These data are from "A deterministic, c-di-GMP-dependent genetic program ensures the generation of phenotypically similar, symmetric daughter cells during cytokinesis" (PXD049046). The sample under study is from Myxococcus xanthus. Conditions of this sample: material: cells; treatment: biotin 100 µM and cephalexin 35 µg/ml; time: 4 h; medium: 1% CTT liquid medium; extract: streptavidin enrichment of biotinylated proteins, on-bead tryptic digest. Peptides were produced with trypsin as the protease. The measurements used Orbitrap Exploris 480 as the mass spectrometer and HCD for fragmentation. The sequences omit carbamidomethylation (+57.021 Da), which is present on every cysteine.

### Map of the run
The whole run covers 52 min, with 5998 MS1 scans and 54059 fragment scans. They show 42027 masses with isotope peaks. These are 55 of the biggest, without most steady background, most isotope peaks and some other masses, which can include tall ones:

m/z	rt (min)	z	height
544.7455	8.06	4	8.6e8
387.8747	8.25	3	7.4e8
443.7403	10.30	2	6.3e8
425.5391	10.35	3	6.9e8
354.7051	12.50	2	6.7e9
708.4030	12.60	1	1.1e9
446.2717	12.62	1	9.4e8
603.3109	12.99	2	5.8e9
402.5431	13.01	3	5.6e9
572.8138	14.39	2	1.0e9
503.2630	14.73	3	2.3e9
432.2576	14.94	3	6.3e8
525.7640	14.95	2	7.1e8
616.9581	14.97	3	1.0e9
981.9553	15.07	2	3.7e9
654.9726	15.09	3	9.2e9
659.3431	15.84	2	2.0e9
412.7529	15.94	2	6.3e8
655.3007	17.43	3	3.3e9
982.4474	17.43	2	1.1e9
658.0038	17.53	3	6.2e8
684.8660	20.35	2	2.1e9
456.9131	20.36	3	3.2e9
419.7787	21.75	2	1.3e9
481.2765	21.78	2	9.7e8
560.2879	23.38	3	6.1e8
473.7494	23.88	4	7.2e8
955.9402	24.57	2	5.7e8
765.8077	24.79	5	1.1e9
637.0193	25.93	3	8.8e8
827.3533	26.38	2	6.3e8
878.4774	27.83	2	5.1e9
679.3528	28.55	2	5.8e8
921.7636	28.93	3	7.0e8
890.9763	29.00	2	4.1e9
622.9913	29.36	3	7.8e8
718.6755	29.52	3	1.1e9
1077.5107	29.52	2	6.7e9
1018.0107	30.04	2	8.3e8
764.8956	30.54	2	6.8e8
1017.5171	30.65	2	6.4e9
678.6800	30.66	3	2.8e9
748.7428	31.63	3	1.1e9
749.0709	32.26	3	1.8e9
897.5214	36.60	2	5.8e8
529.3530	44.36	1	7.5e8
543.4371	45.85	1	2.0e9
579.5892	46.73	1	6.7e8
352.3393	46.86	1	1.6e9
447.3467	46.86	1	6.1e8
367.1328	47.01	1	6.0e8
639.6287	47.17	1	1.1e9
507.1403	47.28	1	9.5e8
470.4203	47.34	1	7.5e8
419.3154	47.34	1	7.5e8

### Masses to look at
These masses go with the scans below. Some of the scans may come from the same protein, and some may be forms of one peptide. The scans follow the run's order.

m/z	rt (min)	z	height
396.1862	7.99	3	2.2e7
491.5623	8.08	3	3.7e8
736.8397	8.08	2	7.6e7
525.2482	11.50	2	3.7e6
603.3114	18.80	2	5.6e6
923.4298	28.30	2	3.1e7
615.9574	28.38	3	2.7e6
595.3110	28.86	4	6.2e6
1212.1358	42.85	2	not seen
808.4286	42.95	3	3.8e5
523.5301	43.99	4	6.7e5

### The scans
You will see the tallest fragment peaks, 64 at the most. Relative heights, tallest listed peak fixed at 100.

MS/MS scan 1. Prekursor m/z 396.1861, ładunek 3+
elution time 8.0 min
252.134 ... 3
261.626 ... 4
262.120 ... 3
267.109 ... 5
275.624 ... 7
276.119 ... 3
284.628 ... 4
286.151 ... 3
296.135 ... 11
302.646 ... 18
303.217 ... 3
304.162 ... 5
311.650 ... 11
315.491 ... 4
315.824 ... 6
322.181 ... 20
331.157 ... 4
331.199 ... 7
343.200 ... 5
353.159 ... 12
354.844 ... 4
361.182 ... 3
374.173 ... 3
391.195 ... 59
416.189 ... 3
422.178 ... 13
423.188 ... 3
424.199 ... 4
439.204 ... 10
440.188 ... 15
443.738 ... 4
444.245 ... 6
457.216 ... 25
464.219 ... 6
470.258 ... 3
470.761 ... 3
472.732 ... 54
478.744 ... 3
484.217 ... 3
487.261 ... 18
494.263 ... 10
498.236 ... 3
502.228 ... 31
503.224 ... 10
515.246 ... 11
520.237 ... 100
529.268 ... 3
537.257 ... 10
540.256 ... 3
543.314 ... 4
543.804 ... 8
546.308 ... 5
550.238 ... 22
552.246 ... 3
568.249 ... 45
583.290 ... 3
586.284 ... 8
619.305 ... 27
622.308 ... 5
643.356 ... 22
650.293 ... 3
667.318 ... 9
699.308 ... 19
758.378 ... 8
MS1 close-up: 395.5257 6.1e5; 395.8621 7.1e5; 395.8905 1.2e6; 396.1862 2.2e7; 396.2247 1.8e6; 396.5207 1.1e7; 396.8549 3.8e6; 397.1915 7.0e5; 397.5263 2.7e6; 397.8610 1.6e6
Leading candidate: SHAGSQVESER
Chance of being right: 0.99
Competing matches: none
Source protein: histidine kinase (MXAN_0612, Q1DEP3)
Peak annotations:
y2	304.162
y3	391.195
y4	520.237
y5	619.305
b3	296.135
b4	353.159
b5	440.188
b6	568.249
b6^2	284.628
b7	667.318
y2-H2O	286.151
y4-H2O	502.228
b5-H2O	422.178
b6-H2O	550.238
b6-H2O^2	275.624
b7-NH3	650.293
a6	540.256

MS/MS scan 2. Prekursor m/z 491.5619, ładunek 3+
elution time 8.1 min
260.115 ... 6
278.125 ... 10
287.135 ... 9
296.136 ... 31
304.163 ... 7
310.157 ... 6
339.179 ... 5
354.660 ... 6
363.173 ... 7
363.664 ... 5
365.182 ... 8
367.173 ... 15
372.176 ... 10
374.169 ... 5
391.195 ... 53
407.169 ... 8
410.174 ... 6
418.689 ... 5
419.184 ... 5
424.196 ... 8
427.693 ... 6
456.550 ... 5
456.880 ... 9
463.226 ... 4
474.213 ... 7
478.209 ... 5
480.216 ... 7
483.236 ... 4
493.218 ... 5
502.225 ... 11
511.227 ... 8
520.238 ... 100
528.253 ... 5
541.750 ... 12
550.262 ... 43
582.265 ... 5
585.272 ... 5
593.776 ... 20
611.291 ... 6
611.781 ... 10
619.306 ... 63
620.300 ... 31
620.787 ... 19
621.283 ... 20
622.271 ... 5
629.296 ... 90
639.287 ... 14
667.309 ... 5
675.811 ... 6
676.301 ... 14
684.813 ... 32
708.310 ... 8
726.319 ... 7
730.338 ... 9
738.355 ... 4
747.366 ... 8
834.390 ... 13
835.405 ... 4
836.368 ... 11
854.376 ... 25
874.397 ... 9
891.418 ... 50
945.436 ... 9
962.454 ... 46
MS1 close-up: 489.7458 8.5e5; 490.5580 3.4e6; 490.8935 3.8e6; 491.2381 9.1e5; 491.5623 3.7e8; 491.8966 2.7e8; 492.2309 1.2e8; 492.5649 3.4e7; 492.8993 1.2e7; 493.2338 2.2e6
Relative to scan 1, this peptide measures about 286.13 Da heavier. The peaks in common include that scan's y2, y3, y4 and y5. Shifted by that mass, divided by the ion's charge: that scan's b3 to 582.265 (b6 here), b4 to 639.287 (b7 here), b5 to 726.319 (b8 here), b6 to 854.376 (b9 here), b6^2 to 427.693 (b9^2 here).
Leading candidate: SQASHAGSQVESER
Chance of being right: 0.99
Competing matches: none
Source protein: histidine kinase (MXAN_0612, Q1DEP3)
Peak annotations:
y2	304.163
y3	391.195
y4	520.238
y5	619.306
y5^2	310.157
y6	747.366
y7	834.390
y8	891.418
y9	962.454
y10^2	550.262
y11^2	593.776
y12^2	629.296
b3	287.135
b4	374.169
b5	511.227
b6	582.265
b7	639.287
b8	726.319
b8^2	363.664
b9	854.376
b9^2	427.693
b11^2	541.750
b12^2	585.272
y4-H2O	502.225
y6-NH3	730.338
y6-H2O^2	365.182
y8-NH3	874.397
y9-NH3	945.436
y12-NH3^2	620.787
y13-NH3^2	684.813
b5-H2O	493.218
b7-H2O	621.283
b8-H2O	708.310
b8-H2O^2	354.660
b9-H2O	836.368
b9-H2O^2	418.689
b9-NH3^2	419.184
a5	483.236
a7	611.291
internal-ASH-H2O	278.125
internal-ASH	296.136
internal-ASHA	367.173
internal-QASH	424.196

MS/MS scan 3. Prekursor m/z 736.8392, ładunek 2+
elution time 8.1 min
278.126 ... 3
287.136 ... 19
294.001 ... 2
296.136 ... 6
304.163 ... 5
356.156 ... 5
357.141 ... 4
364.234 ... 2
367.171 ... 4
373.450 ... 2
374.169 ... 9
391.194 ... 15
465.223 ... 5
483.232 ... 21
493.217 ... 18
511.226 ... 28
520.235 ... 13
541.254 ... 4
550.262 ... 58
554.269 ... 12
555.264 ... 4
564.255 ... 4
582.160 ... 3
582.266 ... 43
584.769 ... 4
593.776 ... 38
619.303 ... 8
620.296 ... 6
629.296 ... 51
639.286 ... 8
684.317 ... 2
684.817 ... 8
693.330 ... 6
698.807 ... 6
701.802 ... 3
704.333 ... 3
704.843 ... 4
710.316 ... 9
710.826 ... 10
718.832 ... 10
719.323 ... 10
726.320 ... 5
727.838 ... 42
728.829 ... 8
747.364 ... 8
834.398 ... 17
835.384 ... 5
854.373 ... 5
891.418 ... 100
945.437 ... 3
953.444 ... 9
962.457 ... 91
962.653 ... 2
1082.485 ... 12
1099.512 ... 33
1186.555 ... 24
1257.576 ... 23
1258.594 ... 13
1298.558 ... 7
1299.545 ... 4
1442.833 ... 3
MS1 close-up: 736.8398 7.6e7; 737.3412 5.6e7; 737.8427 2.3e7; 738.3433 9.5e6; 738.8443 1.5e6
Same neutral mass as scan 2, in a different charge state and at about the same time. Recurring here: that scan's y5, y6, y7, y8, y9, y10^2, y11^2 and y12^2.
Leading candidate: SQASHAGSQVESER
Chance of being right: 0.99
Competing matches: none
Source protein: histidine kinase (MXAN_0612, Q1DEP3)
Peak annotations:
y2	304.163
y3	391.194
y4	520.235
y5	619.303
y6	747.364
y7	834.398
y8	891.418
y9	962.457
y10	1099.512
y10^2	550.262
y11	1186.555
y11^2	593.776
y12	1257.576
y12^2	629.296
y13^2	693.330
b3	287.136
b4	374.169
b5	511.226
b6	582.266
b7	639.286
b8	726.320
b9	854.373
b10	953.444
b11	1082.485
b13	1298.558
y9-NH3	945.437
y10-H2O^2	541.254
y11-H2O^2	584.769
y12-H2O^2	620.296
y13-H2O^2	684.317
y13-NH3^2	684.817
b4-H2O	356.156
b4-NH3	357.141
b5-H2O	493.217
b6-H2O	564.255
a5	483.232
a6	554.269
precursor-H2O^2	727.838
internal-ASH-H2O	278.126
internal-ASH	296.136
internal-ASHA	367.171

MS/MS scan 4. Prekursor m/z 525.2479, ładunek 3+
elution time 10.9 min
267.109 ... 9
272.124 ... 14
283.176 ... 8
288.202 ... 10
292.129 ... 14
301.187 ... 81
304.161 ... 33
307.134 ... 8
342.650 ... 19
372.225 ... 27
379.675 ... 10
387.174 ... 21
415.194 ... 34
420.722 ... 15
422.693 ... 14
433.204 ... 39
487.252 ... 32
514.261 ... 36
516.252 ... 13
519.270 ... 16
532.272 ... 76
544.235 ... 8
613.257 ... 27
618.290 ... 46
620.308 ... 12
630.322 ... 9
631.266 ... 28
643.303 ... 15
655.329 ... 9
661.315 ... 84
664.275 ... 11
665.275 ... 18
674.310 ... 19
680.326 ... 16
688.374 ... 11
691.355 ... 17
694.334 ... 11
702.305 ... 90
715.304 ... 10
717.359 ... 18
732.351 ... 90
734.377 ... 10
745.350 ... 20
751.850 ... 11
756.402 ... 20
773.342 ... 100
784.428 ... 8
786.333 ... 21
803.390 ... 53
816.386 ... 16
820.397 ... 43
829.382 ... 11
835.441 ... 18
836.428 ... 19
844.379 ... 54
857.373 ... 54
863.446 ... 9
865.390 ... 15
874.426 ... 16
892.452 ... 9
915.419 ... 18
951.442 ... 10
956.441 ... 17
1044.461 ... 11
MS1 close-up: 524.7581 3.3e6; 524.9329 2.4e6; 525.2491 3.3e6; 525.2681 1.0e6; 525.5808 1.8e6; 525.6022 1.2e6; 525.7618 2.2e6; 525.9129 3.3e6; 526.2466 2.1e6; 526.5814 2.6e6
Leading candidate: ADEQRDAAVMDAPGK
Chance of being right: 0.99
Competing matches: none
Source protein: histidine kinase (MXAN_0612, Q1DEP3)
Peak annotations:
y3	301.187
y4	372.225
y5	487.252
y6	618.290
y7	717.359
y13^2	694.334
y14^2	751.850
b6	715.304
b7	786.333
b8	857.373
b9	956.441
y3-H2O	283.176
b5-NH3^2	292.129
a8	829.382

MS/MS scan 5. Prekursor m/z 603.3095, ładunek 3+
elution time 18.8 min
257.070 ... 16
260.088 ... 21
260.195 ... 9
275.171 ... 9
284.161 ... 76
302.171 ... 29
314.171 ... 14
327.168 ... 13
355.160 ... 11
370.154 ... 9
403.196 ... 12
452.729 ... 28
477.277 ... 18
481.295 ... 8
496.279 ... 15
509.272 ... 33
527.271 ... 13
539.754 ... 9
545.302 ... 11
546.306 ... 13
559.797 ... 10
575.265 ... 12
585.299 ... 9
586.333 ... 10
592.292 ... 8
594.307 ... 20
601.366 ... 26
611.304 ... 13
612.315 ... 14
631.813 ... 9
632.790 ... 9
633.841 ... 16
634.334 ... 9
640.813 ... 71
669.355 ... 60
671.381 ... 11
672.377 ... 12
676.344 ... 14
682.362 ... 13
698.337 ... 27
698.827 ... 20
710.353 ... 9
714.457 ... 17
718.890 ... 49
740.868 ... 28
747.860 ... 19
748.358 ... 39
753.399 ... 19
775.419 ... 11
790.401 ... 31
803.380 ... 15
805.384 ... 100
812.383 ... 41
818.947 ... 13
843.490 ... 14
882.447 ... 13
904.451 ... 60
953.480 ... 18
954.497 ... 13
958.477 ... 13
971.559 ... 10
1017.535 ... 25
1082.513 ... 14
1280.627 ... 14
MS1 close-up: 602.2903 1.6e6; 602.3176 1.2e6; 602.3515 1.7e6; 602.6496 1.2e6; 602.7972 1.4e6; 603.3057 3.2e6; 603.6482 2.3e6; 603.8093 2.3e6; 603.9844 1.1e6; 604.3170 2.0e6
Leading candidate: DIVEQHLMEGRPVER
Chance of being right: 0.90
Competing matches: none
Source protein: Ferredoxin (BHS09_14125, A0AAE6FZP9)
Peak annotations:
y10^2	612.315
y11^2	676.344
y12^2	740.868
y13^2	790.401
y13^3	527.271
b5	585.299
b9-NH3^2	539.754
Likely co-fragmented peptide: STLVGHDTFTK [z=2] - b3 302.171, y4 496.279, y5 611.304, y6 748.358, y7 805.384, y8 904.451, y9 1017.535

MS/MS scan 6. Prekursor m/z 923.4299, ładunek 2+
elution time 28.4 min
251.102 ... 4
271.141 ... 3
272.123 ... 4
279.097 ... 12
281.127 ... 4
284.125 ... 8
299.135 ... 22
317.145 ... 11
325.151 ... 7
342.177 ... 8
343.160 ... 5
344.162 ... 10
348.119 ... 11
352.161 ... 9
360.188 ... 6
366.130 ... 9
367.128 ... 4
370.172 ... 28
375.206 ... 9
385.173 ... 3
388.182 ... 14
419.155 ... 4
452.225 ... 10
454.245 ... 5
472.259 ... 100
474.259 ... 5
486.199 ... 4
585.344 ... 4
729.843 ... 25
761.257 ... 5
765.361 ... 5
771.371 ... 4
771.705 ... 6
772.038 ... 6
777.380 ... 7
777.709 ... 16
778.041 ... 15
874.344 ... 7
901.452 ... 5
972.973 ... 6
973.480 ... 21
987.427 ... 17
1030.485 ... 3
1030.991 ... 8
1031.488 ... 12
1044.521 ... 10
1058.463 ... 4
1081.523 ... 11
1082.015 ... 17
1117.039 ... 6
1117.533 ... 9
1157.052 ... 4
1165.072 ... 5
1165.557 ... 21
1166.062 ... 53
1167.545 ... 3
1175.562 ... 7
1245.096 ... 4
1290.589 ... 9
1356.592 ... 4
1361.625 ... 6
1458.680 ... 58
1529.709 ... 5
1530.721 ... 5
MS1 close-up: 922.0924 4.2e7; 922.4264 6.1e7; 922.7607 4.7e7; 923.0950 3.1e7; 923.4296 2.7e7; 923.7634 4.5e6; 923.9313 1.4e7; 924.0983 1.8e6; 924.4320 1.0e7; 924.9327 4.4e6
Leading candidate: ASGTAPADMACDLLPPMK
Chance of being right: 0.99
Competing matches: none
Source protein: histidine kinase (MXAN_0612, Q1DEP3)
Peak annotations:
y3	375.206
y4	472.259
y5	585.344
y8	973.480
y9	1044.521
y10	1175.562
y11	1290.589
y12	1361.625
y13	1458.680
y13^2	729.843
y14	1529.709
y14^2	765.361
b4	317.145
b5	388.182
y4-H2O	454.245
b4-H2O	299.135
b5-H2O	370.172
b14-H2O	1356.592
a5	360.188
internal-PAD	284.125
internal-PADMA	486.199
y14 13C	1530.721

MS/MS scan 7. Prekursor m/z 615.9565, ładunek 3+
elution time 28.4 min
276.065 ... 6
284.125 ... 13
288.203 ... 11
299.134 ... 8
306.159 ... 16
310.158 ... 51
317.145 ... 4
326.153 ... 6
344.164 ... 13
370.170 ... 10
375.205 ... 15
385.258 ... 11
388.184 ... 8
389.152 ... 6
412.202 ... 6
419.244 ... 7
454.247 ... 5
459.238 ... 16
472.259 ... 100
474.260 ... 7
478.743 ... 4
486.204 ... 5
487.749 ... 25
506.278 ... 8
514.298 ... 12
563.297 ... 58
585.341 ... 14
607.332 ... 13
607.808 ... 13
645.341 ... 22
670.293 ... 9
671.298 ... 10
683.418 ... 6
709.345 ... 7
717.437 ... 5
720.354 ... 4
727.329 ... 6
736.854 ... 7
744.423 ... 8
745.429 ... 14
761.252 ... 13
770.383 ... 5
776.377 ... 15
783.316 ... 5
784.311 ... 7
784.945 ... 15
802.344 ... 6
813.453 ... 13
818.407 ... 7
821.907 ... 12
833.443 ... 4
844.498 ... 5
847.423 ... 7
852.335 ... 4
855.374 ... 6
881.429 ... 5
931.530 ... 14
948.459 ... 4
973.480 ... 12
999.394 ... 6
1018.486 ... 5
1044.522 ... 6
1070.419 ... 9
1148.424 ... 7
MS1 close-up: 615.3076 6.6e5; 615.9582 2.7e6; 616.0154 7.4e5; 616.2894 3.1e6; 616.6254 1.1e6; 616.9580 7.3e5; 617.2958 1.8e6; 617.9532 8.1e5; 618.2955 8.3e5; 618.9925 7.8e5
Same neutral mass as scan 6, at another charge and at about the same time. Shared peaks include scan 6's b4, b5, y3, y4, y5, y8 and y9.
Leading candidate: ASGTAPADMACDLLPPMK
Chance of being right: 0.99
Competing matches: none
Source protein: histidine kinase (MXAN_0612, Q1DEP3)
Peak annotations:
y3	375.205
y4	472.259
y5	585.341
y7	813.453
y8	973.480
y9	1044.522
b4	317.145
b5	388.184
b8	671.298
b9	802.344
b12	1148.424
y4-H2O	454.247
b4-H2O	299.134
b5-H2O	370.170
internal-PAD	284.125
internal-PPM	326.153
internal-PADMA	486.204

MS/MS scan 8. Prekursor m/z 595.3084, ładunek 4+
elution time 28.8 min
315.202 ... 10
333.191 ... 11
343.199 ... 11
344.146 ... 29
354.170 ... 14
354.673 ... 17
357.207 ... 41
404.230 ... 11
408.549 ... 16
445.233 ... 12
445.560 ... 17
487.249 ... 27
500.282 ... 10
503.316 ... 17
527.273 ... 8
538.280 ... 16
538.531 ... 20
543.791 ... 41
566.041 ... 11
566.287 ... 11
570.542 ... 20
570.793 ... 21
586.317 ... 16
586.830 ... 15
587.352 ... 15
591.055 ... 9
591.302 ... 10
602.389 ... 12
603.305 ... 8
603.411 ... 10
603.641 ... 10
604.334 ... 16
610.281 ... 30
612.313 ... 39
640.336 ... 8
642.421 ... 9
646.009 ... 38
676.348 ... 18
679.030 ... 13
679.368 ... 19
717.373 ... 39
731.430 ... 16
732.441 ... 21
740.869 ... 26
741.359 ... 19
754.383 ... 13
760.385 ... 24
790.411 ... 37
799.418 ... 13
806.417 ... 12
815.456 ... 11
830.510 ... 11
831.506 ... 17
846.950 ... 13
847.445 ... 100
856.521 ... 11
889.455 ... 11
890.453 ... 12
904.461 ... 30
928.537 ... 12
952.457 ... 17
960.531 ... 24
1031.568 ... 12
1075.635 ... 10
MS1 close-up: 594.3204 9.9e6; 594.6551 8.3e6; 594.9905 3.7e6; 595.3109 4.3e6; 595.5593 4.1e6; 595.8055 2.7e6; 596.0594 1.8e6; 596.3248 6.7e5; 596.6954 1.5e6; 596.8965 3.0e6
Against scan 5, this peptide measures about 570.30 Da heavier. The peaks in common include that scan's y10^2, y11^2, y12^2, y13^2 and y13^3.
Leading candidate: VEDVKDIVEQHLMEGRPVER
Chance of being right: 0.99
Competing matches: none
Source protein: Ferredoxin (BHS09_14125, A0AAE6FZP9)
Peak annotations:
y4	500.282
y6^2	357.207
y8^2	487.249
y9^2	543.791
y10^2	612.313
y10^3	408.549
y11^2	676.348
y12^2	740.869
y13^2	790.411
y13^3	527.273
y14^2	846.950
y15^2	904.461
y15^3	603.305
y16^3	646.009
y17^3	679.030
y18^3	717.373
y18^4	538.280
y19^3	760.385
y19^4	570.542
b3	344.146
b7	799.418
precursor-NH3^4	591.055
internal-DVK	343.199
y18^4 13C	538.531
y19^4 13C	570.793
precursor-NH3^4 13C	591.302
y15^3 13C	603.641
y17^3 13C	679.368
Likely co-fragmented peptide: TPAPDQPPFVEVGSIVK [z=3] - y5 503.316, y6 602.389, b6 610.281, y7 731.430

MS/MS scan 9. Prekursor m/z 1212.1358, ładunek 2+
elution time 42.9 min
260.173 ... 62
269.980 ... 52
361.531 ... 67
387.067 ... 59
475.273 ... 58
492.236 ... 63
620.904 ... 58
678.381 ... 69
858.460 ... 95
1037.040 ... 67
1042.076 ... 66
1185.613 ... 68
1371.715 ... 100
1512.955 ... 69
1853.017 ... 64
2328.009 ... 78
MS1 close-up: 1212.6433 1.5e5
Leading candidate: APAPLEVFVQWAQGAPVAVSTER
Chance of being right: 0.60
Competing matches: none
Source protein: FHA domain-containing protein (BHS09_10705, A0AAE6KRQ9), if the peptide is right
Peak annotations:
y4	492.236
y8	858.460
y12	1185.613
b7	678.381

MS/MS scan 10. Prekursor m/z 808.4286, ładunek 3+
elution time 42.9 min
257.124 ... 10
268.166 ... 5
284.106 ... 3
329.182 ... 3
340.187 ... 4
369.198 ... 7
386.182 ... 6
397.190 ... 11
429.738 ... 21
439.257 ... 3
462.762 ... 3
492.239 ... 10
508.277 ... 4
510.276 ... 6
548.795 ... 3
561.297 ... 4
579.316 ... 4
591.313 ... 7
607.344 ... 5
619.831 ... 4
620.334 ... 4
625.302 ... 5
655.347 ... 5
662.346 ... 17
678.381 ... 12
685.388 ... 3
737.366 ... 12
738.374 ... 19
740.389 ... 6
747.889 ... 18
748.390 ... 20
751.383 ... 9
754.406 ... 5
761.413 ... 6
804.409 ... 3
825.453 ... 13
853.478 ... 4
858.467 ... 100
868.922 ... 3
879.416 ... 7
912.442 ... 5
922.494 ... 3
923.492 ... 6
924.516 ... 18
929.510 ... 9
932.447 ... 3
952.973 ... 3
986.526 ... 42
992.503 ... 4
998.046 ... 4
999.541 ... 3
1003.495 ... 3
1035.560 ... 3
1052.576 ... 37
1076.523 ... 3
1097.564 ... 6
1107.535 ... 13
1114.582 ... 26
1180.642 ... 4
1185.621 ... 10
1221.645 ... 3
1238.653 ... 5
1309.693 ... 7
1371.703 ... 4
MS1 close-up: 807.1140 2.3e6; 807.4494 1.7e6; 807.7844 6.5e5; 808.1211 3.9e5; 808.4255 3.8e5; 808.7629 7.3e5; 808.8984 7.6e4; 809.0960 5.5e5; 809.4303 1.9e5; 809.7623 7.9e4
Leading candidate: APAPLEVFVQWAQGAPVAVSTER
Chance of being right: 0.98
Competing matches: none
Source protein: FHA domain-containing protein (BHS09_10705, A0AAE6KRQ9)
Peak annotations:
y4	492.239
y5	591.313
y6	662.346
y7	761.413
y8	858.467
y8^2	429.738
y9	929.510
y10	986.526
y11	1114.582
y12	1185.621
y13	1371.703
b6	579.316
b7	678.381
b8	825.453
b9	924.516
b10	1052.576
b11	1238.653
b12	1309.693
y11-NH3	1097.564
y11-H2O^2	548.795
b6-H2O	561.297
b10-NH3	1035.560
internal-AQG	257.124
internal-APV	268.166
internal-PLE	340.187
internal-QWA	386.182
internal-PLEV	439.257
internal-PAPLE	508.277
internal-PAPLEV	607.344
internal-PLEVFV	685.388

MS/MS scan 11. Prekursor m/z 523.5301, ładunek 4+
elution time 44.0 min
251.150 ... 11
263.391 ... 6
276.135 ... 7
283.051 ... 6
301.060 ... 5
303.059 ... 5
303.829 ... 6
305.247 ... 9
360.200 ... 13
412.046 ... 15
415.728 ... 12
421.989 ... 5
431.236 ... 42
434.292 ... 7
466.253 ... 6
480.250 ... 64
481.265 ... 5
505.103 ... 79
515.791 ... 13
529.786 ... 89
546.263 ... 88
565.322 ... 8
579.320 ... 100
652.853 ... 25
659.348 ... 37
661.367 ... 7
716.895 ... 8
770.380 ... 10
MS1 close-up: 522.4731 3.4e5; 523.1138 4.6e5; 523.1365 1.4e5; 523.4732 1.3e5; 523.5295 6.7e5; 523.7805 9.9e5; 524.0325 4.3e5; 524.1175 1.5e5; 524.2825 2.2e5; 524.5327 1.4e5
Leading candidate: HLSELLHEVVFQLDAQGR
Chance of being right: 0.99
Competing matches: none
Source protein: histidine kinase (MXAN_0612, Q1DEP3)
Peak annotations:
y3	360.200
y4	431.236
y5	546.263
y6	659.348
b2	251.150
b7^2	415.728
b8^2	480.250
b9^2	529.786
b10^2	579.320
b11^2	652.853
y7-NH3	770.380
internal-FQ	276.135

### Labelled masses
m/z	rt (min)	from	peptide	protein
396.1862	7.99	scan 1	SHAGSQVESER	histidine kinase (Q1DEP3)
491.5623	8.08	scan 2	SQASHAGSQVESER	histidine kinase (Q1DEP3)
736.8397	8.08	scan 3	SQASHAGSQVESER	histidine kinase (Q1DEP3)
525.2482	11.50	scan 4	ADEQRDAAVMDAPGK	histidine kinase (Q1DEP3)
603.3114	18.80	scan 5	DIVEQHLMEGRPVER	Ferredoxin (A0AAE6FZP9)
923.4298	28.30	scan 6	ASGTAPADMACDLLPPMK	histidine kinase (Q1DEP3)
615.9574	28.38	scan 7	ASGTAPADMACDLLPPMK	histidine kinase (Q1DEP3)
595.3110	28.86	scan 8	VEDVKDIVEQHLMEGRPVER	Ferredoxin (A0AAE6FZP9)
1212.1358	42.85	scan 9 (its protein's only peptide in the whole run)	APAPLEVFVQWAQGAPVAVSTER (uncertain)	FHA domain-containing protein (A0AAE6KRQ9), if the peptide is right (rests on one peptide)
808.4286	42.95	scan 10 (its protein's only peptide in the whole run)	APAPLEVFVQWAQGAPVAVSTER	FHA domain-containing protein (A0AAE6KRQ9) (rests on one peptide)
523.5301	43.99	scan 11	HLSELLHEVVFQLDAQGR	histidine kinase (Q1DEP3)

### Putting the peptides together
- Scans 1, 2, 3, 4, 6, 7 and 11: 5 peptides of histidine kinase (MXAN_0612, Q1DEP3). These scans cover residues 2-48 and 51-68 of its 723 residues.
- Scans 5 and 8: 2 peptides of Ferredoxin (BHS09_14125, A0AAE6FZP9). These scans cover residues 81-100 of its 113 residues.